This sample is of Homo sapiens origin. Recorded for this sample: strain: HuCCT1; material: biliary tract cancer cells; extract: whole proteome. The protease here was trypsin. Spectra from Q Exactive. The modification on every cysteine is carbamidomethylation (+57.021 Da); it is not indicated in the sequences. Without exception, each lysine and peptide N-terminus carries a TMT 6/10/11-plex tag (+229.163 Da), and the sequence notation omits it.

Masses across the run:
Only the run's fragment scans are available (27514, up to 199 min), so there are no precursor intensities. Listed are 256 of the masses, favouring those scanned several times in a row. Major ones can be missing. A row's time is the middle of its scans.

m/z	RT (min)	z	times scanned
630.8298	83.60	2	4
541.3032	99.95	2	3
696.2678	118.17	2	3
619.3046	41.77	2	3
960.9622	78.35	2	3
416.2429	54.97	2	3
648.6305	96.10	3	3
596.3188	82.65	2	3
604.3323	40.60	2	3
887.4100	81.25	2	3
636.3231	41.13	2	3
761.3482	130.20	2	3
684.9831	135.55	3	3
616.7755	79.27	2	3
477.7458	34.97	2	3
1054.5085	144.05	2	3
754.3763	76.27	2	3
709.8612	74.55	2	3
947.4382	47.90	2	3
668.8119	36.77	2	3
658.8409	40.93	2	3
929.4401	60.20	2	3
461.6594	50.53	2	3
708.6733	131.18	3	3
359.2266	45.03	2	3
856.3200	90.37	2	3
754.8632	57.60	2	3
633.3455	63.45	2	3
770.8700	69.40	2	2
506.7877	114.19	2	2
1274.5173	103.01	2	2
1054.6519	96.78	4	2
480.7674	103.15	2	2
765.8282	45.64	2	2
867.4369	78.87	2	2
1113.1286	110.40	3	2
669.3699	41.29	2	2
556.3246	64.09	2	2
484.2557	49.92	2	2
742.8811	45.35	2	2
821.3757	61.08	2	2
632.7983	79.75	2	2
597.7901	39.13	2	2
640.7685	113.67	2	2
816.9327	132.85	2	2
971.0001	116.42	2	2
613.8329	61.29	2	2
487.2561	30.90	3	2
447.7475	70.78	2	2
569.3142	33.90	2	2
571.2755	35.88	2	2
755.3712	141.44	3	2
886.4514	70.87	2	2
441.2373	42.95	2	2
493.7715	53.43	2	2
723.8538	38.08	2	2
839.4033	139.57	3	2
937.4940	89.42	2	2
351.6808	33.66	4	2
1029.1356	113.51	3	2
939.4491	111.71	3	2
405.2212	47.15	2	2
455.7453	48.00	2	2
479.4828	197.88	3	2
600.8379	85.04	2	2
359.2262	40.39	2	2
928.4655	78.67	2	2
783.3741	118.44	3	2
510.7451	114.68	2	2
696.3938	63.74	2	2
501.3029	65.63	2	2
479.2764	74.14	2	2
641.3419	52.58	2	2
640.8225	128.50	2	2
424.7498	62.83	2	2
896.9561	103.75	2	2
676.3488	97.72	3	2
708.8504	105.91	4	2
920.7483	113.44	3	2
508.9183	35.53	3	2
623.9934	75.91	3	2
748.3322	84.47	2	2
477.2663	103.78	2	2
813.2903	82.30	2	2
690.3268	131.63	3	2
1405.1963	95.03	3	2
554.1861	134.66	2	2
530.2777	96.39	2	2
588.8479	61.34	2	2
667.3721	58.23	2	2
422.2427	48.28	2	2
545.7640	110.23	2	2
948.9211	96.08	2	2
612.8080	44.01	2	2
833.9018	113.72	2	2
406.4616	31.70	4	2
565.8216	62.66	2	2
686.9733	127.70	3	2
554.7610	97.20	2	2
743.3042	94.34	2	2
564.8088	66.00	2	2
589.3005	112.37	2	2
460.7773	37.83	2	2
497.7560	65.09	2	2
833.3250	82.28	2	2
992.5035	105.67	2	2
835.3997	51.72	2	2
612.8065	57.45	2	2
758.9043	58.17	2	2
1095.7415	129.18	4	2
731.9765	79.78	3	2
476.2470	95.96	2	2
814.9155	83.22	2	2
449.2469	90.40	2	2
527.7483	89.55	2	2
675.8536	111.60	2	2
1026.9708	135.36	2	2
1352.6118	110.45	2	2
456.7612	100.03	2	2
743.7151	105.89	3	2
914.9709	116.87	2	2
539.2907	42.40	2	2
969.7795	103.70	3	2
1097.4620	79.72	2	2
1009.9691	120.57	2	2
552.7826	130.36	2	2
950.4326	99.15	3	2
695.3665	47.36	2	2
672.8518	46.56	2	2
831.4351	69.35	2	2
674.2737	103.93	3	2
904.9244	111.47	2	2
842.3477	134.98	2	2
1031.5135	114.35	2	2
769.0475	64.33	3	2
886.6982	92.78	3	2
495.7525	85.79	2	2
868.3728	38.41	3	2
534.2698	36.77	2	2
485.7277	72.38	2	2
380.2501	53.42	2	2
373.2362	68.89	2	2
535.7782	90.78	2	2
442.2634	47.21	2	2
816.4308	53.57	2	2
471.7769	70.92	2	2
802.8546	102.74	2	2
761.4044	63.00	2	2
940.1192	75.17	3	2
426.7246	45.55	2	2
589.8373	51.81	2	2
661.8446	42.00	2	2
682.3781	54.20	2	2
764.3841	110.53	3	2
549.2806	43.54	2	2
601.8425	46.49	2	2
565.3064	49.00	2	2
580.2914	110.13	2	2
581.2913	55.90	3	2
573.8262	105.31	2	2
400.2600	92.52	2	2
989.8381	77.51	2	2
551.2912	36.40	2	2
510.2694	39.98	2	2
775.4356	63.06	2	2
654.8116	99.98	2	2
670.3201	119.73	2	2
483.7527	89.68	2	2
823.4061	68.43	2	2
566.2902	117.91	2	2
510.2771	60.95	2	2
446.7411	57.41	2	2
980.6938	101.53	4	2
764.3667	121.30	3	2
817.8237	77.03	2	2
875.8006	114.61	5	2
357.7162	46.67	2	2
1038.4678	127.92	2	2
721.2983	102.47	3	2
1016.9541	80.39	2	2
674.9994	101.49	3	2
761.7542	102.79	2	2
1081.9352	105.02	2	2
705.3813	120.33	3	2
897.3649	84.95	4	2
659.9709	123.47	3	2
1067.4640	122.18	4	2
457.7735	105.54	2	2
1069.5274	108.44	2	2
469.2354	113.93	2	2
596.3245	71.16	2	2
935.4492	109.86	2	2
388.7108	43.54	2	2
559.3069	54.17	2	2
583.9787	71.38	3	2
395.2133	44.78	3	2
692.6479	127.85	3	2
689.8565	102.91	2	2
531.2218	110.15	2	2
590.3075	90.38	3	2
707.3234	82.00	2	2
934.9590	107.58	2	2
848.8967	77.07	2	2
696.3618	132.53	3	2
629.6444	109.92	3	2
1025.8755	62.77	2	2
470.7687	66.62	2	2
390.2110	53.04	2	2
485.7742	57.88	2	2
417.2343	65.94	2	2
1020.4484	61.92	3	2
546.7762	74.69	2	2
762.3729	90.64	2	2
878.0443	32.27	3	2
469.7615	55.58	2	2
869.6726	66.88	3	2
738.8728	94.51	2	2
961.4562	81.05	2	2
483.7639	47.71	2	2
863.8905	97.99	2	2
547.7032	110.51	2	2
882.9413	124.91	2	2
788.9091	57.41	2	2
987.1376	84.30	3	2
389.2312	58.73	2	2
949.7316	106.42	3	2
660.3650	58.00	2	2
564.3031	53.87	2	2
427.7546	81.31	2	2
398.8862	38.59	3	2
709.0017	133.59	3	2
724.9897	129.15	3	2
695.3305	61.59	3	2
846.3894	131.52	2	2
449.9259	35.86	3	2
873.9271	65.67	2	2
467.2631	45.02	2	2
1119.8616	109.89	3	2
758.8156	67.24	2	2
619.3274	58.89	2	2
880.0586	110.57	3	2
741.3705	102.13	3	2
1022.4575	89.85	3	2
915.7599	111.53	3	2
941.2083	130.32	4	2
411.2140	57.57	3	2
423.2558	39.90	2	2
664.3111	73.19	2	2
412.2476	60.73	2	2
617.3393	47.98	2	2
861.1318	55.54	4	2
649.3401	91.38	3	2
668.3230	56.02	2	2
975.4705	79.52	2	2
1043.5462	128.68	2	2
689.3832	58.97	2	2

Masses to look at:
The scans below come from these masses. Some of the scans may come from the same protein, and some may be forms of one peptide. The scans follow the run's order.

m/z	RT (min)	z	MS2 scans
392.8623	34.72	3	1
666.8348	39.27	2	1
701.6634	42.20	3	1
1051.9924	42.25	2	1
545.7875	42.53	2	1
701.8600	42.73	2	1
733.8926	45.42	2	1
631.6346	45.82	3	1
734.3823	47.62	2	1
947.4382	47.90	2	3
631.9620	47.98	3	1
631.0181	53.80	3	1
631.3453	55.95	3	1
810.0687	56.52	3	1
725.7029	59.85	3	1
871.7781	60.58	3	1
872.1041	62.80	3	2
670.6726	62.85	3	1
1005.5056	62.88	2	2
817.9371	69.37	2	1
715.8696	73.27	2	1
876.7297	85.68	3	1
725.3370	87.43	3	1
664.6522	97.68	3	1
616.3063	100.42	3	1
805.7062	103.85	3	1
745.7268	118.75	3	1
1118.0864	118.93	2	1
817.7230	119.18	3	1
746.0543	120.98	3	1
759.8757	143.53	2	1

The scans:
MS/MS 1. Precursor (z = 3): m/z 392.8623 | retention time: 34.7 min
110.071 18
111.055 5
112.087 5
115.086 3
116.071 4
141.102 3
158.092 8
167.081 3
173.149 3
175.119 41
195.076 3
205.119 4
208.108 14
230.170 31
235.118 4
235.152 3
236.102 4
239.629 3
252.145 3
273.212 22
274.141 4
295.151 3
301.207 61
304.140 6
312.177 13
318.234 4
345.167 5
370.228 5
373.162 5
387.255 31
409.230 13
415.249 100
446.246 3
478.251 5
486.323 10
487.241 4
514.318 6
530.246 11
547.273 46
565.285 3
Best match: ANVSS(+79.97)PHR
ID confidence: 0.98
From: Proteasome inhibitor PI31 subunit (PSMF1, Q92530)
Matched peaks:
110.071 18 imm. H
111.055 5 none
112.087 5 imm. R-NH3
115.086 3 none
116.071 4 none
141.102 3 none
158.092 8 y1-NH3+
167.081 3 none
173.149 3 none
175.119 41 y1+
195.076 3 none
205.119 4 y3++
208.108 14 none
230.170 31 tag ion
235.118 4 PH internal
235.152 3 none
236.102 4 none
239.629 3 y4-H3PO4++
252.145 3 none
273.212 22 a1+
274.141 4 none
295.151 3 y2-NH3+
301.207 61 b1+
304.140 6 none
312.177 13 y2+
318.234 4 none
345.167 5 none
370.228 5 none
373.162 5 none
387.255 31 a2+
409.230 13 y3+
415.249 100 b2+
446.246 3 none
478.251 5 y4-H3PO4+
486.323 10 a3+
487.241 4 none
514.318 6 b3+
530.246 11 none
547.273 46 none
565.285 3 y5-H3PO4+

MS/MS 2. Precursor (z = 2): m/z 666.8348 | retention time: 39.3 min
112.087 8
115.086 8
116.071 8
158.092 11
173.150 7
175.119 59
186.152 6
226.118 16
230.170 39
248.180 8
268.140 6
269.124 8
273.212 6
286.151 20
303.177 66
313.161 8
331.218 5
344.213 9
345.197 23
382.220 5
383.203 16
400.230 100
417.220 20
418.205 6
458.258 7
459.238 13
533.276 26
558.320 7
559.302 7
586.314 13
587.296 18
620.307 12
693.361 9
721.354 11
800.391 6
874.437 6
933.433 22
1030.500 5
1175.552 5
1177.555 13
Best match: TSDSTPDPQR
ID confidence: 0.99
From: Nuclear pore complex protein Nup98-Nup96 (NUP98, P52948)
Matched peaks:
112.087 8 imm. R-NH3
115.086 8 none
116.071 8 none
158.092 11 y1-NH3+
173.150 7 none
175.119 59 y1+
186.152 6 none
226.118 16 PQ internal
230.170 39 tag ion
248.180 8 none
268.140 6 none
269.124 8 none
273.212 6 none
286.151 20 y2-NH3+
303.177 66 y2+
313.161 8 none
331.218 5 b1+
344.213 9 none
345.197 23 none
382.220 5 y3-H2O+
383.203 16 y3-NH3+
400.230 100 y3+
417.220 20 none
418.205 6 none
458.258 7 none
459.238 13 none
533.276 26 b3+
558.320 7 none
559.302 7 none
586.314 13 none
587.296 18 none
620.307 12 b4+
693.361 9 a5+
721.354 11 b5+
800.391 6 y7+
874.437 6 none
933.433 22 b7+
1030.500 5 none
1175.552 5 none
1177.555 13 none

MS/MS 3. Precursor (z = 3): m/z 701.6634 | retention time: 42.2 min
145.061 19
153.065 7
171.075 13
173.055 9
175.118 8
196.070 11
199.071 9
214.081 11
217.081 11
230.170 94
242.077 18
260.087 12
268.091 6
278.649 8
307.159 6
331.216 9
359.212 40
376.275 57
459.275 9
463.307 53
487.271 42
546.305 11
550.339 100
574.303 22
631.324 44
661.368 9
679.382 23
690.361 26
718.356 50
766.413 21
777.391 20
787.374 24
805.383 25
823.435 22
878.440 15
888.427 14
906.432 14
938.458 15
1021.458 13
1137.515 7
Best match: EQSGSSTN(+0.98)GSN(+0.98)GSESSK
ID confidence: 0.98
From: Transcription factor Sp1 (SP1, P08047)
Matched peaks:
145.061 19 SG internal
153.065 7 none
171.075 13 none
173.055 9 N(+0.98)G internal
175.118 8 none
196.070 11 none
199.071 9 TN(+0.98)-H2O internal
214.081 11 none
217.081 11 TN(+0.98) internal
230.170 94 tag ion
242.077 18 N(+0.98)GS-H2O internal
260.087 12 N(+0.98)GS internal
268.091 6 none
278.649 8 none
307.159 6 none
331.216 9 a1+
359.212 40 b1+
376.275 57 y1+
459.275 9 a2+
463.307 53 y2+
487.271 42 b2+
546.305 11 a3+
550.339 100 y3+
574.303 22 b3+
631.324 44 b4+
661.368 9 y4-H2O+
679.382 23 y4+
690.361 26 a5+
718.356 50 b5+
766.413 21 y5+
777.391 20 a6+
787.374 24 b6-H2O+
805.383 25 b6+
823.435 22 y6+
878.440 15 a7+
888.427 14 b7-H2O+
906.432 14 b7+
938.458 15 y7+
1021.458 13 b8+
1137.515 7 none

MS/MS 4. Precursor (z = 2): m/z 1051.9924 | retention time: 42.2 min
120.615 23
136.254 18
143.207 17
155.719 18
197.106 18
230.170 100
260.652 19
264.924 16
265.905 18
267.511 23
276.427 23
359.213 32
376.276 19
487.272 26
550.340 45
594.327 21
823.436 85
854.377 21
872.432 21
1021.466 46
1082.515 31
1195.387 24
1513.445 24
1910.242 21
The same neutral mass as scan 3, at another charge and at about the same time. The peaks in common include that scan's b1+, b2+, b8+, y1+, y3+ and y6+.
Best match: EQSGSSTN(+0.98)GSN(+0.98)GSESSK
ID confidence: 0.90
From: Transcription factor Sp1 (SP1, P08047)
Matched peaks:
120.615 23 none
136.254 18 none
143.207 17 none
155.719 18 none
197.106 18 none
230.170 100 tag ion
260.652 19 none
264.924 16 none
265.905 18 none
267.511 23 none
276.427 23 none
359.213 32 b1+
376.276 19 y1+
487.272 26 b2+
550.340 45 y3+
594.327 21 none
823.436 85 y6+
854.377 21 none
872.432 21 none
1021.466 46 b8+
1082.515 31 y9+
1195.387 24 none
1513.445 24 none
1910.242 21 none

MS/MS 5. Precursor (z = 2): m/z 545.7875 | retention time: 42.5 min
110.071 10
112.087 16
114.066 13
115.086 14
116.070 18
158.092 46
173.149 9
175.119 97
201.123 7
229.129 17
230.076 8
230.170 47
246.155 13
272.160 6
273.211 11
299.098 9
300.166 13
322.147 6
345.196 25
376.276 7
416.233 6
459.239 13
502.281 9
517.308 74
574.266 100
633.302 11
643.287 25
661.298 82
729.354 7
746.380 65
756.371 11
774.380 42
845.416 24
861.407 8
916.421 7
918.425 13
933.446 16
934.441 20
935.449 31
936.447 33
Best match: DNDSLAAR
ID confidence: 0.99
From: Delta-1-pyrroline-5-carboxylate synthase (ALDH18A1, P54886)
Matched peaks:
110.071 10 none
112.087 16 imm. R-NH3
114.066 13 none
115.086 14 none
116.070 18 none
158.092 46 y1-NH3+
173.149 9 none
175.119 97 y1+
201.123 7 SL internal
229.129 17 y2-NH3+
230.076 8 ND internal
230.170 47 tag ion
246.155 13 y2+
272.160 6 SLA internal
273.211 11 none
299.098 9 none
300.166 13 y3-NH3+
322.147 6 none
345.196 25 b1+
376.276 7 none
416.233 6 none
459.239 13 b2+
502.281 9 none
517.308 74 y5+
574.266 100 b3+
633.302 11 a4+
643.287 25 b4-H2O+
661.298 82 b4+
729.354 7 y7-NH3+
746.380 65 y7+
756.371 11 b5-H2O+
774.380 42 b5+
845.416 24 b6+
861.407 8 none
916.421 7 none
918.425 13 none
933.446 16 none
934.441 20 none
935.449 31 none
936.447 33 none

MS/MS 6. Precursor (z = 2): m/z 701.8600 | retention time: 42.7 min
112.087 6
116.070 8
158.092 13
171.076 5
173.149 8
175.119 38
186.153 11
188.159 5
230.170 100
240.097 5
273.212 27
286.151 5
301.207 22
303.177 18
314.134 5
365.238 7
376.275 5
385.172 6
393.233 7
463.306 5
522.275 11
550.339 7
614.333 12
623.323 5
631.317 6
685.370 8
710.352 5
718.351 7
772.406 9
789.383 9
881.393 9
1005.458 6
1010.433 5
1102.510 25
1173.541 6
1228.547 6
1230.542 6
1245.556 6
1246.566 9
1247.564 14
Best match: APSEASAQEQR
ID confidence: 0.99
From: rRNA methyltransferase 3, mitochondrial (MRM3, Q9HC36)
Matched peaks:
112.087 6 imm. R-NH3
116.070 8 none
158.092 13 y1-NH3+
171.076 5 none
173.149 8 none
175.119 38 y1+
186.153 11 none
188.159 5 none
230.170 100 tag ion
240.097 5 none
273.212 27 a1+
286.151 5 y2-NH3+
301.207 22 b1+
303.177 18 y2+
314.134 5 PSE internal
365.238 7 none
376.275 5 none
385.172 6 PSEA internal
393.233 7 none
463.306 5 none
522.275 11 none
550.339 7 none
614.333 12 b4+
623.323 5 none
631.317 6 y5+
685.370 8 b5+
710.352 5 none
718.351 7 y6+
772.406 9 b6+
789.383 9 y7+
881.393 9 none
1005.458 6 y9+
1010.433 5 none
1102.510 25 y10+
1173.541 6 none
1228.547 6 none
1230.542 6 none
1245.556 6 none
1246.566 9 none
1247.564 14 none
Apparently also in the isolation window: YETSSTSAGDR [z=2] - b2+ 522.275, b3+ 623.323, b4+ 710.352, y9+ 881.393, y10+ 1010.433, b10+ 1228.547

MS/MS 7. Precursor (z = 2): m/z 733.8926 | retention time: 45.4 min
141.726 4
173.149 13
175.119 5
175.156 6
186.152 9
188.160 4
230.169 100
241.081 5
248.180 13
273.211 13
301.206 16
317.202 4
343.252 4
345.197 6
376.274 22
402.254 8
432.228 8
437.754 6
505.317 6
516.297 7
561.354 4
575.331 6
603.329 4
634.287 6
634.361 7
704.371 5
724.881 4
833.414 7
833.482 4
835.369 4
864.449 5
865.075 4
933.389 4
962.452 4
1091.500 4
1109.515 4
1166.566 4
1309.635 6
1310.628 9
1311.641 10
Best match: ATNSTEEEK
ID confidence: 0.99
From: Rho GTPase-activating protein 29 (ARHGAP29, Q52LW3)
Matched peaks:
141.726 4 none
173.149 13 none
175.119 5 none
175.156 6 none
186.152 9 none
188.160 4 none
230.169 100 tag ion
241.081 5 none
248.180 13 none
273.211 13 a1+
301.206 16 b1+
317.202 4 none
343.252 4 none
345.197 6 none
376.274 22 y1+
402.254 8 b2+
432.228 8 none
437.754 6 none
505.317 6 y2+
516.297 7 b3+
561.354 4 none
575.331 6 a4+
603.329 4 b4+
634.287 6 none
634.361 7 y3+
704.371 5 b5+
724.881 4 precursor-H2O++
833.414 7 b6+
833.482 4 none
835.369 4 none
864.449 5 y5+
865.075 4 none
933.389 4 none
962.452 4 b7+
1091.500 4 b8+
1109.515 4 none
1166.566 4 y8+
1309.635 6 none
1310.628 9 none
1311.641 10 none

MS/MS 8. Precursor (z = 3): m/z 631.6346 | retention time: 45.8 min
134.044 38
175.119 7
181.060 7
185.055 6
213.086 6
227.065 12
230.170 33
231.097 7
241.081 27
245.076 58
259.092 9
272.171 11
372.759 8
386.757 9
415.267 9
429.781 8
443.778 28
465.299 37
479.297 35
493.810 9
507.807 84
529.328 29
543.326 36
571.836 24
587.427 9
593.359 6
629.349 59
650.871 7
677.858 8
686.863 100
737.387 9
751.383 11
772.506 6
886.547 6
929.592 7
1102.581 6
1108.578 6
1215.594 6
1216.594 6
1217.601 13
Best match: KGQGGAGAGDDEEED
ID confidence: 0.99
From: Small ribosomal subunit protein uS4 (RPS9, P46781)
Matched peaks:
134.044 38 y1+
175.119 7 none
181.060 7 none
185.055 6 none
213.086 6 none
227.065 12 none
230.170 33 tag ion
231.097 7 EE-CO internal
241.081 27 EE-H2O internal
245.076 58 y2-H2O+
259.092 9 EE internal
272.171 11 none
372.759 8 none
386.757 9 b3++
415.267 9 b4++
429.781 8 none
443.778 28 b5++
465.299 37 none
479.297 35 b6++
493.810 9 none
507.807 84 b7++
529.328 29 none
543.326 36 b8++
571.836 24 b9++
587.427 9 b1+
593.359 6 none
629.349 59 b10++
650.871 7 none
677.858 8 b11-H2O++
686.863 100 b11++
737.387 9 none
751.383 11 b12++
772.506 6 b3+
886.547 6 b5+
929.592 7 none
1102.581 6 none
1108.578 6 none
1215.594 6 none
1216.594 6 none
1217.601 13 none

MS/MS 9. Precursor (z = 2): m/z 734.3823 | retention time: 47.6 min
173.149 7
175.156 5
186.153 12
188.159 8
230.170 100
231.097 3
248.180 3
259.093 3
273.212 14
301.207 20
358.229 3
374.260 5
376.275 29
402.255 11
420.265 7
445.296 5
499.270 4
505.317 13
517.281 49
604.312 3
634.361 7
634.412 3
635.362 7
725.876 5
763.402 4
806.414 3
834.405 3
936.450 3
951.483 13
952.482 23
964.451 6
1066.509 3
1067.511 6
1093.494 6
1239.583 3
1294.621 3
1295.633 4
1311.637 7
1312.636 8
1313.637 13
Against scan 7, the neutral mass is about 0.98 Da heavier. Recurring here: scan 7's b1+, b2+, y1+, y2+ and y3+. Moved by the same mass: scan 7's b3+ to 517.281, b4+ to 604.312, b6+ to 834.405.
Best match: ATN(+0.98)STEEEK
ID confidence: 0.99
From: Rho GTPase-activating protein 29 (ARHGAP29, Q52LW3)
Matched peaks:
173.149 7 none
175.156 5 none
186.153 12 none
188.159 8 none
230.170 100 tag ion
231.097 3 TE internal
248.180 3 none
259.093 3 EE internal
273.212 14 a1+
301.207 20 b1+
358.229 3 none
374.260 5 a2+
376.275 29 y1+
402.255 11 b2+
420.265 7 none
445.296 5 none
499.270 4 b3-H2O+
505.317 13 y2+
517.281 49 b3+
604.312 3 b4+
634.361 7 y3+
634.412 3 none
635.362 7 none
725.876 5 none
763.402 4 y4+
806.414 3 none
834.405 3 b6+
936.450 3 none
951.483 13 y6+
952.482 23 none
964.451 6 none
1066.509 3 y7+
1067.511 6 none
1093.494 6 none
1239.583 3 none
1294.621 3 none
1295.633 4 none
1311.637 7 none
1312.636 8 none
1313.637 13 none

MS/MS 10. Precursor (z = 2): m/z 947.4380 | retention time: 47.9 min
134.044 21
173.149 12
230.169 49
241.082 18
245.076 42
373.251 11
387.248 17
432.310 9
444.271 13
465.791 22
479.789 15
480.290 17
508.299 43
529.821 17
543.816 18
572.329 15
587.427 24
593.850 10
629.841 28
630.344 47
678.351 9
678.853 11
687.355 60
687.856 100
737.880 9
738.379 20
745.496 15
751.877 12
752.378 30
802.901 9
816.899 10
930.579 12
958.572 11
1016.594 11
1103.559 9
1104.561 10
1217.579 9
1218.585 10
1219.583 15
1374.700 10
Relative to scan 8, the neutral mass is about 0.98 Da heavier. Recurring here: that scan's b1+ and y1+. Shifted by that mass, divided by the ion's charge: scan 8's b7++ to 508.299, b8++ to 543.816, b9++ to 572.329, b10++ to 629.841, b11++ to 687.355.
Best match: KGQ(+0.98)GGAGAGDDEEED
ID confidence: 0.95
From: Small ribosomal subunit protein uS4 (RPS9, P46781)
Matched peaks:
134.044 21 y1+
173.149 12 none
230.169 49 tag ion
241.082 18 none
245.076 42 y2-H2O+
373.251 11 none
387.248 17 none
432.310 9 none
444.271 13 none
465.791 22 none
479.789 15 none
480.290 17 none
508.299 43 b7++
529.821 17 none
543.816 18 b8++
572.329 15 b9++
587.427 24 b1+
593.850 10 none
629.841 28 b10++
630.344 47 none
678.351 9 b11-H2O++
678.853 11 b11-H2O++ isotope
687.355 60 b11++
687.856 100 b11++ isotope
737.880 9 none
738.379 20 none
745.496 15 a3+
751.877 12 b12++
752.378 30 none
802.901 9 none
816.899 10 none
930.579 12 a6+
958.572 11 b6+
1016.594 11 none
1103.559 9 none
1104.561 10 none
1217.579 9 none
1218.585 10 none
1219.583 15 none
1374.700 10 none

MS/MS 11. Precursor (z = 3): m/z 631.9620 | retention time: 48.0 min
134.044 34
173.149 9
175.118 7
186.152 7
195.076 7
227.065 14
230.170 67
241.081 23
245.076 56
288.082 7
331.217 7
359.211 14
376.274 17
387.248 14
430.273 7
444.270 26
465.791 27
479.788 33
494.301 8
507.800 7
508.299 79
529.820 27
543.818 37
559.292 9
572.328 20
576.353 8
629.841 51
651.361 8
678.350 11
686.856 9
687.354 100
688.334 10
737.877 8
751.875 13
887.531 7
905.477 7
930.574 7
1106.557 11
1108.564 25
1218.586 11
The same neutral mass as scan 10, in a different charge state and at about the same time. The peaks in common include scan 10's b7++, b8++, b9++, b10++, b11++, b12++ and y1+.
Best match: KGQ(+0.98)GGAGAGDDEEED
ID confidence: 0.95
From: Small ribosomal subunit protein uS4 (RPS9, P46781)
Matched peaks:
134.044 34 y1+
173.149 9 none
175.118 7 none
186.152 7 none
195.076 7 none
227.065 14 none
230.170 67 tag ion
241.081 23 none
245.076 56 y2-H2O+
288.082 7 GDD internal
331.217 7 none
359.211 14 none
376.274 17 none
387.248 14 b3++
430.273 7 none
444.270 26 b5++
465.791 27 none
479.788 33 b6++
494.301 8 none
507.800 7 none
508.299 79 b7++
529.820 27 none
543.818 37 b8++
559.292 9 none
572.328 20 b9++
576.353 8 none
629.841 51 b10++
651.361 8 none
678.350 11 b11-H2O++
686.856 9 none
687.354 100 b11++
688.334 10 none
737.877 8 none
751.875 13 b12++
887.531 7 b5+
905.477 7 none
930.574 7 none
1106.557 11 none
1108.564 25 none
1218.586 11 none

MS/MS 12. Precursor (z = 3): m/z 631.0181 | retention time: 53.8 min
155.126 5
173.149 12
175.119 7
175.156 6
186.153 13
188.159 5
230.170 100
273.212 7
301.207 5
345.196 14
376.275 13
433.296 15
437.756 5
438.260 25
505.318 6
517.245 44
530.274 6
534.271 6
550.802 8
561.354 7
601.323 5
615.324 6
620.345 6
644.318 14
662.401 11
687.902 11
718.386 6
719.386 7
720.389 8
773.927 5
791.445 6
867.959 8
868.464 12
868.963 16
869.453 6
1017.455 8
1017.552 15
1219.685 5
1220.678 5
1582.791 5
Best match: DGDKPEETQGK
ID confidence: 0.99
From: Neutral alpha-glucosidase AB (GANAB, Q14697)
Matched peaks:
155.126 5 none
173.149 12 none
175.119 7 none
175.156 6 none
186.153 13 none
188.159 5 none
230.170 100 tag ion
273.212 7 none
301.207 5 none
345.196 14 b1+
376.275 13 y1+
433.296 15 y2+
437.756 5 b4++
438.260 25 none
505.318 6 none
517.245 44 b3+
530.274 6 none
534.271 6 none
550.802 8 b6++
561.354 7 y3+
601.323 5 none
615.324 6 b7++
620.345 6 none
644.318 14 none
662.401 11 y4+
687.902 11 y8++
718.386 6 none
719.386 7 none
720.389 8 none
773.927 5 y10++
791.445 6 y5+
867.959 8 none
868.464 12 none
868.963 16 none
869.453 6 none
1017.455 8 none
1017.552 15 none
1219.685 5 none
1220.678 5 none
1582.791 5 none

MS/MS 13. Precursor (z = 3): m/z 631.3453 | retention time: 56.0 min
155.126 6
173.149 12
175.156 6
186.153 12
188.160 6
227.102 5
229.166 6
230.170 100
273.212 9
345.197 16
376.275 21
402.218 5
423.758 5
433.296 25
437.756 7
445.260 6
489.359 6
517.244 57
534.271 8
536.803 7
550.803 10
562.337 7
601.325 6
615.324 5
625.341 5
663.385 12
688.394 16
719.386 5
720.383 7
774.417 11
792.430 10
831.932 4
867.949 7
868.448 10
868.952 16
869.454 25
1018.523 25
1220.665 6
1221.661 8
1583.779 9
Against scan 12, the neutral mass is about 0.98 Da heavier. Recurring here: that scan's b1+, b3+, b4++, b6++, b7++, y1+ and y2+. Moved by the same mass, divided by the ion's charge: scan 12's y3+ to 562.337, y4+ to 663.385, y5+ to 792.430, y8++ to 688.394, y10++ to 774.417.
Best match: DGDKPEETQ(+0.98)GK
ID confidence: 0.99
From: Neutral alpha-glucosidase AB (GANAB, Q14697)
Matched peaks:
155.126 6 none
173.149 12 none
175.156 6 none
186.153 12 none
188.160 6 none
227.102 5 PE internal
229.166 6 none
230.170 100 tag ion
273.212 9 none
345.197 16 b1+
376.275 21 y1+
402.218 5 b2+
423.758 5 none
433.296 25 y2+
437.756 7 b4++
445.260 6 none
489.359 6 none
517.244 57 b3+
534.271 8 none
536.803 7 none
550.803 10 b6++
562.337 7 y3+
601.325 6 none
615.324 5 b7++
625.341 5 precursor-H2O+++
663.385 12 y4+
688.394 16 y8++
719.386 5 none
720.383 7 none
774.417 11 y10++
792.430 10 y5+
831.932 4 none
867.949 7 none
868.448 10 none
868.952 16 none
869.454 25 none
1018.523 25 y7+
1220.665 6 none
1221.661 8 none
1583.779 9 none

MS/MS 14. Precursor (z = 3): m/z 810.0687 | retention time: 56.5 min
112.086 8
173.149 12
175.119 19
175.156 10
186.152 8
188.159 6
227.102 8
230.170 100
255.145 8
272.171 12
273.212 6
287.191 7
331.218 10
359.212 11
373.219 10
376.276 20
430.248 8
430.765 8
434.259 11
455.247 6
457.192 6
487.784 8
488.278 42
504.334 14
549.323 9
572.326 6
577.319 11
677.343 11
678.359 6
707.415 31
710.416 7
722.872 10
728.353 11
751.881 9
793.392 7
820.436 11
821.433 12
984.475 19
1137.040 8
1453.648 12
Best match: Q(+0.98)GSKDPAEGDGAQPEETPR
ID confidence: 0.99
From: Neutral alpha-glucosidase AB (GANAB, Q14697)
Matched peaks:
112.086 8 imm. R-NH3
173.149 12 none
175.119 19 y1+
175.156 10 none
186.152 8 none
188.159 6 none
227.102 8 none
230.170 100 tag ion
255.145 8 y2-NH3+
272.171 12 y2+
273.212 6 none
287.191 7 none
331.218 10 a1+
359.212 11 b1+
373.219 10 y3+
376.276 20 none
430.248 8 none
430.765 8 b4++
434.259 11 none
455.247 6 none
457.192 6 PEET internal
487.784 8 none
488.278 42 b5++
504.334 14 none
549.323 9 none
572.326 6 b7++
577.319 11 none
677.343 11 none
678.359 6 none
707.415 31 none
710.416 7 none
722.872 10 b10++
728.353 11 y6+
751.881 9 none
793.392 7 none
820.436 11 none
821.433 12 none
984.475 19 y9+
1137.040 8 none
1453.648 12 y14+

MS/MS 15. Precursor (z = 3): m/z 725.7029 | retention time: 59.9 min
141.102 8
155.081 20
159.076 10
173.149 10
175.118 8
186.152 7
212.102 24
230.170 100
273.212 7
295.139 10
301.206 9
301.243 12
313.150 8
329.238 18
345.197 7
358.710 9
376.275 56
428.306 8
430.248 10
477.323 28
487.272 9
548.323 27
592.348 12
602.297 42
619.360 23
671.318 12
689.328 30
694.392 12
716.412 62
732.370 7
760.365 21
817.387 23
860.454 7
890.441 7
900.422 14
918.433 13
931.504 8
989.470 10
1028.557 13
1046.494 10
Best match: AEGDSAGTAGTPGGTPAGDK
ID confidence: 0.99
From: SWI/SNF-related matrix-associated actin-dependent regulator of chromatin subfamily D member 2 (SMARCD2, Q92925)
Matched peaks:
141.102 8 none
155.081 20 PG internal
159.076 10 SA internal
173.149 10 none
175.118 8 none
186.152 7 none
212.102 24 PGG internal
230.170 100 tag ion
273.212 7 a1+
295.139 10 none
301.206 9 b1+
301.243 12 none
313.150 8 GTPG internal
329.238 18 none
345.197 7 none
358.710 9 y5++
376.275 56 y1+
428.306 8 none
430.248 10 b2+
477.323 28 none
487.272 9 b3+
548.323 27 y3+
592.348 12 none
602.297 42 b4+
619.360 23 y4+
671.318 12 b5-H2O+
689.328 30 b5+
694.392 12 none
716.412 62 y5+
732.370 7 a6+
760.365 21 b6+
817.387 23 b7+
860.454 7 none
890.441 7 a8+
900.422 14 b8-H2O+
918.433 13 b8+
931.504 8 y8+
989.470 10 b9+
1028.557 13 y9+
1046.494 10 b10+

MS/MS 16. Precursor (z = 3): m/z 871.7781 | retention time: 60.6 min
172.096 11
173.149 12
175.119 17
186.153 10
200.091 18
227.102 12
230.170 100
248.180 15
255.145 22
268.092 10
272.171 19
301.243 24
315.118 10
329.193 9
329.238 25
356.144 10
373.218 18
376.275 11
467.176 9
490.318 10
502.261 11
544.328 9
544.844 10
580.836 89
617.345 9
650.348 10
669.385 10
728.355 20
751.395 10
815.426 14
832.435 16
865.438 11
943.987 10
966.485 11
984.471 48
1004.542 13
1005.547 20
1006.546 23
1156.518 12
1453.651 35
Compared with scan 14, this peptide measures about 185.13 Da heavier. The peaks in common include that scan's y1+, y2+, y3+, y6+, y9+ and y14+. Shifted by that mass, divided by the ion's charge: scan 14's b1+ to 544.328 (b3+ here), b5++ to 580.836 (b7++ here), b10++ to 815.426 (b12++ here).
Best match: VSQGSKDPAEGDGAQPEETPR
ID confidence: 0.99
From: Neutral alpha-glucosidase AB (GANAB, Q14697)
Matched peaks:
172.096 11 none
173.149 12 none
175.119 17 y1+
186.153 10 none
200.091 18 none
227.102 12 PE internal
230.170 100 tag ion
248.180 15 none
255.145 22 y2-NH3+
268.092 10 none
272.171 19 y2+
301.243 24 a1+
315.118 10 none
329.193 9 none
329.238 25 b1+
356.144 10 PEE internal
373.218 18 y3+
376.275 11 none
467.176 9 none
490.318 10 none
502.261 11 y4+
544.328 9 b3+
544.844 10 none
580.836 89 b7++
617.345 9 GSKD internal
650.348 10 none
669.385 10 none
728.355 20 y6+
751.395 10 none
815.426 14 b12++
832.435 16 none
865.438 11 none
943.987 10 none
966.485 11 none
984.471 48 y9+
1004.542 13 none
1005.547 20 none
1006.546 23 none
1156.518 12 y11+
1453.651 35 y14+

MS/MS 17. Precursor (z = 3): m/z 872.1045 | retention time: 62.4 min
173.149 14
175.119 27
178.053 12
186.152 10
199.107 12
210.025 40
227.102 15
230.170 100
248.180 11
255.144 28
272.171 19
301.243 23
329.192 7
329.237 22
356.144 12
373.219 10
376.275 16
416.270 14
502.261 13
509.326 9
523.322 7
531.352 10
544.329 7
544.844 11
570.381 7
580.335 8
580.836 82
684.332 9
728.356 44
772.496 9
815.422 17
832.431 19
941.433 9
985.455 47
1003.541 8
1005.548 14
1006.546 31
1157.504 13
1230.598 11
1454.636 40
Relative to scan 16, this peptide measures about 0.98 Da heavier. Shared peaks include that scan's b3+, b7++, b12++, y1+, y2+, y3+, y4+ and y6+. Shifted by that mass: scan 16's y9+ to 985.455, y11+ to 1157.504, y14+ to 1454.636.
Best match: VSQGSKDPAEGDGAQ(+0.98)PEETPR
ID confidence: 0.95
From: Neutral alpha-glucosidase AB (GANAB, Q14697)
Matched peaks:
173.149 14 none
175.119 27 y1+
178.053 12 none
186.152 10 none
199.107 12 TP internal
210.025 40 none
227.102 15 Q(+0.98)P internal
230.170 100 tag ion
248.180 11 none
255.144 28 y2-NH3+
272.171 19 y2+
301.243 23 a1+
329.192 7 none
329.237 22 b1+
356.144 12 Q(+0.98)PE internal
373.219 10 y3+
376.275 16 none
416.270 14 b2+
502.261 13 y4+
509.326 9 none
523.322 7 b6++
531.352 10 none
544.329 7 b3+
544.844 11 none
570.381 7 none
580.335 8 none
580.836 82 b7++
684.332 9 none
728.356 44 y6+
772.496 9 none
815.422 17 b12++
832.431 19 none
941.433 9 none
985.455 47 y9+
1003.541 8 none
1005.548 14 none
1006.546 31 none
1157.504 13 y11+
1230.598 11 none
1454.636 40 y14+

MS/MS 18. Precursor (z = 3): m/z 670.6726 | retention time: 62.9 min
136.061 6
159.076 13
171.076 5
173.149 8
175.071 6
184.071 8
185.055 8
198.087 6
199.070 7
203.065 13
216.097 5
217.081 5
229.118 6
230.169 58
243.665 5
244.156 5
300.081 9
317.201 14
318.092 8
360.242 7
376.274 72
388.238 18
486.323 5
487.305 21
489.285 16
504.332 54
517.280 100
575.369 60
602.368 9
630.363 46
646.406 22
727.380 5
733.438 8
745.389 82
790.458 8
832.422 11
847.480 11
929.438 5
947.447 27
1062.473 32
Best match: SAEIDSDDTGGSAAQK
ID confidence: 0.99
From: Kinesin-1 heavy chain (KIF5B, P33176)
Matched peaks:
136.061 6 none
159.076 13 TG internal
171.076 5 none
173.149 8 none
175.071 6 DS-CO internal
184.071 8 none
185.055 8 DS-H2O internal
198.087 6 TGG-H2O internal
199.070 7 DT-H2O internal
203.065 13 DS internal
216.097 5 TGG internal
217.081 5 DT internal
229.118 6 ID internal
230.169 58 tag ion
243.665 5 none
244.156 5 y2-NH3++
300.081 9 DSD-H2O internal
317.201 14 b1+
318.092 8 DSD internal
360.242 7 a2+
376.274 72 y1+
388.238 18 b2+
486.323 5 y2-H2O+
487.305 21 y2-NH3+
489.285 16 a3+
504.332 54 y2+
517.280 100 b3+
575.369 60 y3+
602.368 9 a4+
630.363 46 b4+
646.406 22 y4+
727.380 5 b5-H2O+
733.438 8 y5+
745.389 82 b5+
790.458 8 y6+
832.422 11 b6+
847.480 11 y7+
929.438 5 b7-H2O+
947.447 27 b7+
1062.473 32 b8+

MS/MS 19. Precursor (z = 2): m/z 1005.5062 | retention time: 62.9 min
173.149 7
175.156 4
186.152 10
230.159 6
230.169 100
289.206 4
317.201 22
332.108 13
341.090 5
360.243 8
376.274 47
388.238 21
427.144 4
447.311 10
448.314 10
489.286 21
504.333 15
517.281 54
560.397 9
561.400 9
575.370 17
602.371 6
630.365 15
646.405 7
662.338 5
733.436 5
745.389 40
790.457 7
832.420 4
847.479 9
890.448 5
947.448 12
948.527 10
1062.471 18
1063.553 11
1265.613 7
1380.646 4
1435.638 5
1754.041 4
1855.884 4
Same neutral mass as scan 18, in a different charge state and at about the same time. The peaks in common include that scan's b8+, y1+, y2+, y3+, y4+, y5+, y6+ and y7+.
Best match: SAEIDSDDTGGSAAQK
ID confidence: 0.99
From: Kinesin-1 heavy chain (KIF5B, P33176)
Matched peaks:
173.149 7 none
175.156 4 none
186.152 10 none
230.159 6 none
230.169 100 tag ion
289.206 4 a1+
317.201 22 b1+
332.108 13 DDT internal
341.090 5 none
360.243 8 a2+
376.274 47 y1+
388.238 21 b2+
427.144 4 none
447.311 10 none
448.314 10 none
489.286 21 a3+
504.333 15 y2+
517.281 54 b3+
560.397 9 none
561.400 9 none
575.370 17 y3+
602.371 6 a4+
630.365 15 b4+
646.405 7 y4+
662.338 5 none
733.436 5 y5+
745.389 40 b5+
790.457 7 y6+
832.420 4 b6+
847.479 9 y7+
890.448 5 none
947.448 12 b7+
948.527 10 y8+
1062.471 18 b8+
1063.553 11 y9+
1265.613 7 y11+
1380.646 4 y12+
1435.638 5 b13+
1754.041 4 none
1855.884 4 none

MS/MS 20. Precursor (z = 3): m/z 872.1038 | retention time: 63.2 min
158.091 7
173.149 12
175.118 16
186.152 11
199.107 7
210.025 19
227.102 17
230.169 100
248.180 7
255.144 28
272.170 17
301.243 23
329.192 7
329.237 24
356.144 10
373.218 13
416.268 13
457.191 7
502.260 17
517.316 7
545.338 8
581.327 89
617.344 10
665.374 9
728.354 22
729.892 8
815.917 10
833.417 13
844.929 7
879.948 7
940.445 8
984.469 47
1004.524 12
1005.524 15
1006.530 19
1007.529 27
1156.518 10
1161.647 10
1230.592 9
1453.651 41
The same precursor as scan 17. A modification may sit on another residue here, which would move the fragments between the two sites. Shared peaks include scan 17's b1+, b2+, y1+, y2+, y3+, y4+ and y6+.
Best match: VSQ(+0.98)GSKDPAEGDGAQPEETPR
ID confidence: 0.90
From: Neutral alpha-glucosidase AB (GANAB, Q14697)
Matched peaks:
158.091 7 y1-NH3+
173.149 12 none
175.118 16 y1+
186.152 11 none
199.107 7 TP internal
210.025 19 none
227.102 17 PE internal
230.169 100 tag ion
248.180 7 none
255.144 28 y2-NH3+
272.170 17 y2+
301.243 23 a1+
329.192 7 none
329.237 24 b1+
356.144 10 PEE internal
373.218 13 y3+
416.268 13 b2+
457.191 7 PEET internal
502.260 17 y4+
517.316 7 a3+
545.338 8 none
581.327 89 b7++
617.344 10 GSKD internal
665.374 9 b9++
728.354 22 y6+
729.892 8 b10++
815.917 10 b12++
833.417 13 none
844.929 7 none
879.948 7 b14++
940.445 8 none
984.469 47 y9+
1004.524 12 none
1005.524 15 none
1006.530 19 none
1007.529 27 none
1156.518 10 y11+
1161.647 10 b7+
1230.592 9 none
1453.651 41 y14+

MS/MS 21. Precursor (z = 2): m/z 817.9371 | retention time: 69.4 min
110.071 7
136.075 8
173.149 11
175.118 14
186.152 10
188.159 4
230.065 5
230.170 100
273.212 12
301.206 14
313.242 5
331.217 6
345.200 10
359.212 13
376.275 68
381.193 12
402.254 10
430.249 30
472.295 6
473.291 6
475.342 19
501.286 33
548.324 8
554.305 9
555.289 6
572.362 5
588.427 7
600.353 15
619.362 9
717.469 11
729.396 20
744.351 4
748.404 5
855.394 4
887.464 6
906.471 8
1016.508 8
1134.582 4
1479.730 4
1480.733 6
Best match: AEAVESAQ(+0.98)AGDK
ID confidence: 0.99
From: DNA replication licensing factor MCM6 (MCM6, Q14566)
Matched peaks:
110.071 7 none
136.075 8 none
173.149 11 none
175.118 14 none
186.152 10 none
188.159 4 none
230.065 5 none
230.170 100 tag ion
273.212 12 a1+
301.206 14 b1+
313.242 5 none
331.217 6 none
345.200 10 none
359.212 13 none
376.275 68 y1+
381.193 12 none
402.254 10 a2+
430.249 30 b2+
472.295 6 none
473.291 6 a3+
475.342 19 none
501.286 33 b3+
548.324 8 y3+
554.305 9 none
555.289 6 none
572.362 5 a4+
588.427 7 none
600.353 15 b4+
619.362 9 y4+
717.469 11 none
729.396 20 b5+
744.351 4 none
748.404 5 y5+
855.394 4 none
887.464 6 b7+
906.471 8 y7+
1016.508 8 b8+
1134.582 4 y9+
1479.730 4 none
1480.733 6 none

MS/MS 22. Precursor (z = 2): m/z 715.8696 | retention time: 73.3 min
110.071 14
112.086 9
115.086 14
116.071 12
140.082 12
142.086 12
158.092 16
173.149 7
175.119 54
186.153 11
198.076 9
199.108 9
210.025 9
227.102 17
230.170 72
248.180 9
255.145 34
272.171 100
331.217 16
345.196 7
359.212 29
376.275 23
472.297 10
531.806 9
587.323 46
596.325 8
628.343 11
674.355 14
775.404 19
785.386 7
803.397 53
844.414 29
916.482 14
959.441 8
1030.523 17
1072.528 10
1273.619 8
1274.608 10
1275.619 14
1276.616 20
Best match: ELDSQ(+0.98)LNEPR
ID confidence: 0.99
From: Nuclear pore complex protein Nup98-Nup96 (NUP98, P52948)
Matched peaks:
110.071 14 none
112.086 9 imm. R-NH3
115.086 14 none
116.071 12 none
140.082 12 none
142.086 12 none
158.092 16 y1-NH3+
173.149 7 none
175.119 54 y1+
186.153 11 none
198.076 9 none
199.108 9 EP-CO internal
210.025 9 none
227.102 17 EP internal
230.170 72 tag ion
248.180 9 none
255.145 34 y2-NH3+
272.171 100 y2+
331.217 16 a1+
345.196 7 none
359.212 29 b1+
376.275 23 none
472.297 10 b2+
531.806 9 none
587.323 46 b3+
596.325 8 none
628.343 11 y5+
674.355 14 b4+
775.404 19 a5+
785.386 7 b5-H2O+
803.397 53 b5+
844.414 29 y7+
916.482 14 b6+
959.441 8 y8+
1030.523 17 b7+
1072.528 10 y9+
1273.619 8 none
1274.608 10 none
1275.619 14 none
1276.616 20 none

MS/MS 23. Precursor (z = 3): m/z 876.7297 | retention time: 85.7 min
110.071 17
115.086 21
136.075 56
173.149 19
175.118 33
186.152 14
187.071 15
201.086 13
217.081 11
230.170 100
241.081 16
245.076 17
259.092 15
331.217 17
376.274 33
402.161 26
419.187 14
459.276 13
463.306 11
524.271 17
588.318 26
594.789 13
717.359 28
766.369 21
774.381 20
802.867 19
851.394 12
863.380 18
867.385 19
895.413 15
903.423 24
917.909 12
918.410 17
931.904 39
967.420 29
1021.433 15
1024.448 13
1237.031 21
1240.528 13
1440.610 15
Best match: TQEEGEERAESEQ(+0.98)EAYLRED
ID confidence: 0.99
From: Diablo IAP-binding mitochondrial protein (DIABLO, Q9NR28)
Matched peaks:
110.071 17 none
115.086 21 none
136.075 56 imm. Y
173.149 19 none
175.118 33 none
186.152 14 none
187.071 15 EG internal
201.086 13 AE internal
217.081 11 ES internal
230.170 100 tag ion
241.081 16 EE-H2O internal
245.076 17 y2-H2O+
259.092 15 EE internal
331.217 17 b1+
376.274 33 none
402.161 26 y3-NH3+
419.187 14 y3+
459.276 13 b2+
463.306 11 none
524.271 17 none
588.318 26 b3+
594.789 13 b8++
717.359 28 b4+
766.369 21 y6+
774.381 20 b5+
802.867 19 b12++
851.394 12 none
863.380 18 y14++
867.385 19 b13++
895.413 15 y7+
903.423 24 b6+
917.909 12 none
918.410 17 none
931.904 39 b14++
967.420 29 b15++
1021.433 15 none
1024.448 13 y8+
1237.031 21 none
1240.528 13 y10+
1440.610 15 y12+

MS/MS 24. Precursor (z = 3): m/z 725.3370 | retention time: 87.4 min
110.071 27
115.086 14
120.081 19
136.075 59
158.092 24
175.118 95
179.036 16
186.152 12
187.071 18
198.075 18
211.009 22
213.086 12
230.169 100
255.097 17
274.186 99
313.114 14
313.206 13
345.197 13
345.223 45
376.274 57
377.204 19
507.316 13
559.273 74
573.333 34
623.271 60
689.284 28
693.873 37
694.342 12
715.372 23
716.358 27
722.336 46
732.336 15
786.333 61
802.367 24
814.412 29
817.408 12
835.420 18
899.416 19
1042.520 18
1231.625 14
Best match: M(+15.99)MDYLQGSGETPQ(+0.98)TDVR
ID confidence: 0.75
Lower-ranked matches: M(+15.99)MDYLQ(+0.98)GSGETPQTDVR [0.10]
From: Neutral alpha-glucosidase AB (GANAB, Q14697)
Matched peaks (top candidate):
110.071 27 none
115.086 14 none
120.081 19 none
136.075 59 imm. Y
158.092 24 y1-NH3+
175.118 95 y1+
179.036 16 none
186.152 12 none
187.071 18 none
198.075 18 none
211.009 22 none
213.086 12 none
230.169 100 tag ion
255.097 17 none
274.186 99 y2+
313.114 14 none
313.206 13 none
345.197 13 none
345.223 45 none
376.274 57 none
377.204 19 b1+
507.316 13 none
559.273 74 b3-CH4SO+
573.333 34 none
623.271 60 b3+
689.284 28 none
693.873 37 none
694.342 12 none
715.372 23 none
716.358 27 y6+
722.336 46 b4-CH4SO+
732.336 15 none
786.333 61 b4+
802.367 24 none
814.412 29 none
817.408 12 y7+
835.420 18 b5-CH4SO+
899.416 19 b5+
1042.520 18 none
1231.625 14 none

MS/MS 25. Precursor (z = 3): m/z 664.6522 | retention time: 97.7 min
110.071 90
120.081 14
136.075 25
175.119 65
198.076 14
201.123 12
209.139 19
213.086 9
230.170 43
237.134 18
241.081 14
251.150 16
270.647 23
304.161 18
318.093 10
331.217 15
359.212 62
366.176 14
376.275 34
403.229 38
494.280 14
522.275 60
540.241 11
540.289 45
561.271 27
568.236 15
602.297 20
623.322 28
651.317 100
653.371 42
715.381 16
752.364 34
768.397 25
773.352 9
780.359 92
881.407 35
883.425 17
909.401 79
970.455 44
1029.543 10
Best match: EYEQ(+0.98)ELSDDLHVER
ID confidence: 0.99
From: Large ribosomal subunit protein mL55 (MRPL55, Q7Z7F7)
Matched peaks:
110.071 90 imm. H
120.081 14 none
136.075 25 imm. Y
175.119 65 y1+
198.076 14 none
201.123 12 LS internal
209.139 19 HV-CO internal
213.086 9 none
230.170 43 tag ion
237.134 18 HV internal
241.081 14 none
251.150 16 LH internal
270.647 23 y4++
304.161 18 y2+
318.093 10 SDD internal
331.217 15 a1+
359.212 62 b1+
366.176 14 DLH internal
376.275 34 none
403.229 38 y3+
494.280 14 a2+
522.275 60 b2+
540.241 11 none
540.289 45 y4+
561.271 27 none
568.236 15 none
602.297 20 none
623.322 28 a3+
651.317 100 b3+
653.371 42 y5+
715.381 16 none
752.364 34 a4+
768.397 25 y6+
773.352 9 none
780.359 92 b4+
881.407 35 a5+
883.425 17 y7+
909.401 79 b5+
970.455 44 y8+
1029.543 10 none

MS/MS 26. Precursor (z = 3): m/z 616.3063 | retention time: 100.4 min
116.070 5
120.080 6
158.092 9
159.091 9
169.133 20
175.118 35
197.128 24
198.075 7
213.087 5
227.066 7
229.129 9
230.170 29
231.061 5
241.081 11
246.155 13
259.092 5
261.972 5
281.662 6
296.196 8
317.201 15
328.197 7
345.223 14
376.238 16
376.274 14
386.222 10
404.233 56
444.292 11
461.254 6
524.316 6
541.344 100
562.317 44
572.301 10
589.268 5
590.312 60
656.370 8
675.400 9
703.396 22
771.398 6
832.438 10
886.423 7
Best match: SSWLEEDDDPVVAR
ID confidence: 0.99
From: Prolyl 4-hydroxylase subunit alpha-2 (P4HA2, O15460)
Matched peaks:
116.070 5 none
120.080 6 none
158.092 9 y1-NH3+
159.091 9 imm. W
169.133 20 PV-CO internal
175.118 35 y1+
197.128 24 PV internal
198.075 7 none
213.087 5 DP internal
227.066 7 none
229.129 9 y2-NH3+
230.170 29 tag ion
231.061 5 DD internal
241.081 11 EE-H2O internal
246.155 13 y2+
259.092 5 EE internal
261.972 5 none
281.662 6 none
296.196 8 PVV internal
317.201 15 b1+
328.197 7 y3-NH3+
345.223 14 y3+
376.238 16 a2+
376.274 14 none
386.222 10 b2-H2O+
404.233 56 b2+
444.292 11 y4+
461.254 6 none
524.316 6 y5-NH3+
541.344 100 y5+
562.317 44 a3+
572.301 10 b3-H2O+
589.268 5 none
590.312 60 b3+
656.370 8 y6+
675.400 9 a4+
703.396 22 b4+
771.398 6 y7+
832.438 10 b5+
886.423 7 y8+

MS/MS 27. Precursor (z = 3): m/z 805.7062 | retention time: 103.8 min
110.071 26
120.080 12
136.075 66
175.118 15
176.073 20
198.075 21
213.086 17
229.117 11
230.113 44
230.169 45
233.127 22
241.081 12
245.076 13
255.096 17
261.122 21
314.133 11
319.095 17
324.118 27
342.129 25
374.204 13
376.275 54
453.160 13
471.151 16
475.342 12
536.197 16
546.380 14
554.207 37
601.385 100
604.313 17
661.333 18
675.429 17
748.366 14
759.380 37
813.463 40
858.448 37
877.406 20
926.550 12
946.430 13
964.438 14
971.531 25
Best match: GSTEGSESYEEDPYLVVNPN
ID confidence: 0.90
From: DNA replication licensing factor MCM6 (MCM6, Q14566)
Matched peaks:
110.071 26 none
120.080 12 none
136.075 66 imm. Y
175.118 15 none
176.073 20 none
198.075 21 none
213.086 17 y2-NH3+
229.117 11 none
230.113 44 y2+
230.169 45 tag ion
233.127 22 none
241.081 12 none
245.076 13 none
255.096 17 none
261.122 21 none
314.133 11 none
319.095 17 none
324.118 27 EDP-H2O internal
342.129 25 EDP internal
374.204 13 PYL internal
376.275 54 none
453.160 13 none
471.151 16 none
475.342 12 none
536.197 16 none
546.380 14 none
554.207 37 none
601.385 100 none
604.313 17 b4+
661.333 18 b5+
675.429 17 none
748.366 14 b6+
759.380 37 none
813.463 40 none
858.448 37 none
877.406 20 b7+
926.550 12 none
946.430 13 b8-H2O+
964.438 14 b8+
971.531 25 none

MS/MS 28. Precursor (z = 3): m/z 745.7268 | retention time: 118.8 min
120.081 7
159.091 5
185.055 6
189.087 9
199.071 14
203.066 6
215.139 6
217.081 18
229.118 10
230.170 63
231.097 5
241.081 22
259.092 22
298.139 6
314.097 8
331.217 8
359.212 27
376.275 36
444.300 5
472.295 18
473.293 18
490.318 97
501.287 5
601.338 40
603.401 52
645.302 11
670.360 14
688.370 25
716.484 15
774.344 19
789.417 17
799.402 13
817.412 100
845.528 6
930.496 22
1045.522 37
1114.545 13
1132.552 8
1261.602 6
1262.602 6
Best match: EIESEIDSEEELINK
ID confidence: 0.99
From: DNA replication licensing factor MCM6 (MCM6, Q14566)
Matched peaks:
120.081 7 none
159.091 5 none
185.055 6 DS-H2O internal
189.087 9 ES-CO internal
199.071 14 ES-H2O internal
203.066 6 DS internal
215.139 6 none
217.081 18 ES internal
229.118 10 ID internal
230.170 63 tag ion
231.097 5 EE-CO internal
241.081 22 EE-H2O internal
259.092 22 EE internal
298.139 6 none
314.097 8 none
331.217 8 a1+
359.212 27 b1+
376.275 36 y1+
444.300 5 a2+
472.295 18 b2+
473.293 18 y2-NH3+
490.318 97 y2+
501.287 5 none
601.338 40 b3+
603.401 52 y3+
645.302 11 none
670.360 14 b4-H2O+
688.370 25 b4+
716.484 15 y4+
774.344 19 none
789.417 17 a5+
799.402 13 b5-H2O+
817.412 100 b5+
845.528 6 y5+
930.496 22 b6+
1045.522 37 b7+
1114.545 13 b8-H2O+
1132.552 8 b8+
1261.602 6 b9+
1262.602 6 b9+ isotope

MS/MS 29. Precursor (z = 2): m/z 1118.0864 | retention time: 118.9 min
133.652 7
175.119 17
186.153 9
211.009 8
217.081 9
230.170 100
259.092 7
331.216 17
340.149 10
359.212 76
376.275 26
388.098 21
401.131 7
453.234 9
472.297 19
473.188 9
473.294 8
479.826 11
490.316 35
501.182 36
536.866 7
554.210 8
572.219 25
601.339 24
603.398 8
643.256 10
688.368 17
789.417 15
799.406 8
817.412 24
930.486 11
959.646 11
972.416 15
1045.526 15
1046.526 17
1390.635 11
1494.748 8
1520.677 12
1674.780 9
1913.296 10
Same neutral mass as scan 28, in a different charge state and at about the same time. Shared peaks include scan 28's b3+, b4+, b5+, b6+, b7+, y1+, y2+ and y3+.
Best match: EIESEIDSEEELINK
ID confidence: 0.99
From: DNA replication licensing factor MCM6 (MCM6, Q14566)
Matched peaks:
133.652 7 none
175.119 17 none
186.153 9 none
211.009 8 none
217.081 9 ES internal
230.170 100 tag ion
259.092 7 EE internal
331.216 17 a1+
340.149 10 none
359.212 76 b1+
376.275 26 y1+
388.098 21 none
401.131 7 none
453.234 9 none
472.297 19 b2+
473.188 9 none
473.294 8 y2-NH3+
479.826 11 none
490.316 35 y2+
501.182 36 none
536.866 7 none
554.210 8 none
572.219 25 none
601.339 24 b3+
603.398 8 y3+
643.256 10 none
688.368 17 b4+
789.417 15 a5+
799.406 8 b5-H2O+
817.412 24 b5+
930.486 11 b6+
959.646 11 none
972.416 15 none
1045.526 15 b7+
1046.526 17 b7+ isotope
1390.635 11 b10+
1494.748 8 none
1520.677 12 none
1674.780 9 none
1913.296 10 none

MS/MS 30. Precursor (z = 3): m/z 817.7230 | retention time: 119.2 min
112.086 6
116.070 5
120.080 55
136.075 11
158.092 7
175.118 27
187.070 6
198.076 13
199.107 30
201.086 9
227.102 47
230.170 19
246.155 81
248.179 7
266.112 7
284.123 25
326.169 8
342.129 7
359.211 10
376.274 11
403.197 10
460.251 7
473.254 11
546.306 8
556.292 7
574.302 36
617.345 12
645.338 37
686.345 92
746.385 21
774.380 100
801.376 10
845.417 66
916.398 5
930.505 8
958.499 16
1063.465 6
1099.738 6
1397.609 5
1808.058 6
Best match: ENTAEALPEGFFDDPEVDAR
ID confidence: 0.99
From: Zinc finger protein 830 (ZNF830, Q96NB3)
Matched peaks:
112.086 6 imm. R-NH3
116.070 5 none
120.080 55 imm. F
136.075 11 none
158.092 7 y1-NH3+
175.118 27 y1+
187.070 6 EG internal
198.076 13 none
199.107 30 PE-CO internal
201.086 9 AE internal
227.102 47 PE internal
230.170 19 tag ion
246.155 81 y2+
248.179 7 none
266.112 7 PEG-H2O internal
284.123 25 PEG internal
326.169 8 PEV internal
342.129 7 DPE internal
359.211 10 b1+
376.274 11 none
403.197 10 none
460.251 7 y4+
473.254 11 b2+
546.306 8 a3+
556.292 7 b3-H2O+
574.302 36 b3+
617.345 12 a4+
645.338 37 b4+
686.345 92 y6+
746.385 21 a5+
774.380 100 b5+
801.376 10 y7+
845.417 66 b6+
916.398 5 y8+
930.505 8 a7+
958.499 16 b7+
1063.465 6 y9+
1099.738 6 none
1397.609 5 none
1808.058 6 none

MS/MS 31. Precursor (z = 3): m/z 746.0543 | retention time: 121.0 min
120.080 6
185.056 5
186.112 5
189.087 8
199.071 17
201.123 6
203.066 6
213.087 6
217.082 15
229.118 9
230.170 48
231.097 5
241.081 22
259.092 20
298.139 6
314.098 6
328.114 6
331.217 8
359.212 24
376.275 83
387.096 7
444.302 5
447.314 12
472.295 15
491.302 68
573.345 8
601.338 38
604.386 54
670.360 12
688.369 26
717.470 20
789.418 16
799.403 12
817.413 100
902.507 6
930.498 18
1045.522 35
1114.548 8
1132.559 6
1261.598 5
Against scan 28, this peptide measures about 0.98 Da heavier. Shared peaks include scan 28's b3+, b4+, b5+, b6+, b7+, b8+, b9+ and y1+. Shifted by that mass: scan 28's y2+ to 491.302, y3+ to 604.386, y4+ to 717.470.
Best match: EIESEIDSEEELIN(+0.98)K
ID confidence: 0.99
From: DNA replication licensing factor MCM6 (MCM6, Q14566)
Matched peaks:
120.080 6 none
185.056 5 DS-H2O internal
186.112 5 none
189.087 8 ES-CO internal
199.071 17 ES-H2O internal
201.123 6 ID-CO internal
203.066 6 DS internal
213.087 6 none
217.082 15 ES internal
229.118 9 ID internal
230.170 48 tag ion
231.097 5 EE-CO internal
241.081 22 EE-H2O internal
259.092 20 EE internal
298.139 6 none
314.098 6 none
328.114 6 none
331.217 8 a1+
359.212 24 b1+
376.275 83 y1+
387.096 7 none
444.302 5 a2+
447.314 12 none
472.295 15 b2+
491.302 68 y2+
573.345 8 a3+
601.338 38 b3+
604.386 54 y3+
670.360 12 b4-H2O+
688.369 26 b4+
717.470 20 y4+
789.418 16 a5+
799.403 12 b5-H2O+
817.413 100 b5+
902.507 6 a6+
930.498 18 b6+
1045.522 35 b7+
1114.548 8 b8-H2O+
1132.559 6 b8+
1261.598 5 b9+

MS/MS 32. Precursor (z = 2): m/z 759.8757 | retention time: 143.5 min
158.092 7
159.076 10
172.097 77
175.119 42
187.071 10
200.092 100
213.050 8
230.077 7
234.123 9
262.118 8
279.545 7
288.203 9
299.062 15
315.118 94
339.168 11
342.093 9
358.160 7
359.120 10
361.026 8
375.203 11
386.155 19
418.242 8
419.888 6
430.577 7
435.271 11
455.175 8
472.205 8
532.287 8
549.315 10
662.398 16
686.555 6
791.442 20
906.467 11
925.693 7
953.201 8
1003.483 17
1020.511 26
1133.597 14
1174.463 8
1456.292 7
Best match: no reliable match

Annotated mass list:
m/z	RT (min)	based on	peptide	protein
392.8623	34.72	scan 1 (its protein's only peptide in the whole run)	ANVSS(+79.97)PHR	PSMF1 (rests on one peptide)
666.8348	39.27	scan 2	TSDSTPDPQR	NUP98
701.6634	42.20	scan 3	EQSGSSTN(+0.98)GSN(+0.98)GSESSK	SP1
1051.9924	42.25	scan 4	EQSGSSTN(+0.98)GSN(+0.98)GSESSK	SP1
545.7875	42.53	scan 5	DNDSLAAR	ALDH18A1
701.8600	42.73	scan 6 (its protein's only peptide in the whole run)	APSEASAQEQR	MRM3 (rests on one peptide)
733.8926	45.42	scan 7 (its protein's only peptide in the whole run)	ATNSTEEEK	ARHGAP29 (rests on one peptide)
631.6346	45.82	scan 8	KGQGGAGAGDDEEED	RPS9
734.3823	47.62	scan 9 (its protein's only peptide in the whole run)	ATN(+0.98)STEEEK	ARHGAP29 (rests on one peptide)
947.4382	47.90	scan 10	KGQ(+0.98)GGAGAGDDEEED	RPS9
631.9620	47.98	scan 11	KGQ(+0.98)GGAGAGDDEEED	RPS9
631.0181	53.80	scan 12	DGDKPEETQGK	GANAB
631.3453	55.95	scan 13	DGDKPEETQ(+0.98)GK	GANAB
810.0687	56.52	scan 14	Q(+0.98)GSKDPAEGDGAQPEETPR	GANAB
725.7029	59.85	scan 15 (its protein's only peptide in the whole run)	AEGDSAGTAGTPGGTPAGDK	SMARCD2 (rests on one peptide)
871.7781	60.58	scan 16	VSQGSKDPAEGDGAQPEETPR	GANAB
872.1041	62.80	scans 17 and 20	VSQGSKDPAEGDGAQ(+0.98)PEETPR	GANAB
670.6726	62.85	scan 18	SAEIDSDDTGGSAAQK	KIF5B
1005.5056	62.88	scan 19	SAEIDSDDTGGSAAQK	KIF5B
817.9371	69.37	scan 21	AEAVESAQ(+0.98)AGDK	MCM6
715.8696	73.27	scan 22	ELDSQ(+0.98)LNEPR	NUP98
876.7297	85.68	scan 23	TQEEGEERAESEQ(+0.98)EAYLRED	DIABLO
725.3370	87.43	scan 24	M(+15.99)MDYLQGSGETPQ(+0.98)TDVR (site uncertain)	GANAB
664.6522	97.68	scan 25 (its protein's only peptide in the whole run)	EYEQ(+0.98)ELSDDLHVER	MRPL55 (rests on one peptide)
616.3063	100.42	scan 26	SSWLEEDDDPVVAR	P4HA2
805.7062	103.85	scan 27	GSTEGSESYEEDPYLVVNPN	MCM6
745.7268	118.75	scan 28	EIESEIDSEEELINK	MCM6
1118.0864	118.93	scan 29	EIESEIDSEEELINK	MCM6
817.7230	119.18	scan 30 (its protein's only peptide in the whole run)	ENTAEALPEGFFDDPEVDAR	ZNF830 (rests on one peptide)
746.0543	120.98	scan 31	EIESEIDSEEELIN(+0.98)K	MCM6
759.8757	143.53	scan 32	unknown	-

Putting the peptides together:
- Scans 2 and 22: 2 peptides of Nuclear pore complex protein Nup98-Nup96 (NUP98, P52948). These scans cover residues 1285-1294 and 1768-1777 of its 1817 residues.
- Scans 12, 13, 14, 16, 17, 20 and 24: 4 peptides of Neutral alpha-glucosidase AB (GANAB, Q14697). These scans cover residues 186-217 and 338-354 of its 944 residues.
- Scans 21, 27, 28, 29 and 31: 3 peptides of DNA replication licensing factor MCM6 (MCM6, Q14566). These scans cover residues 230-241, 755-769 and 797-816 of its 821 residues.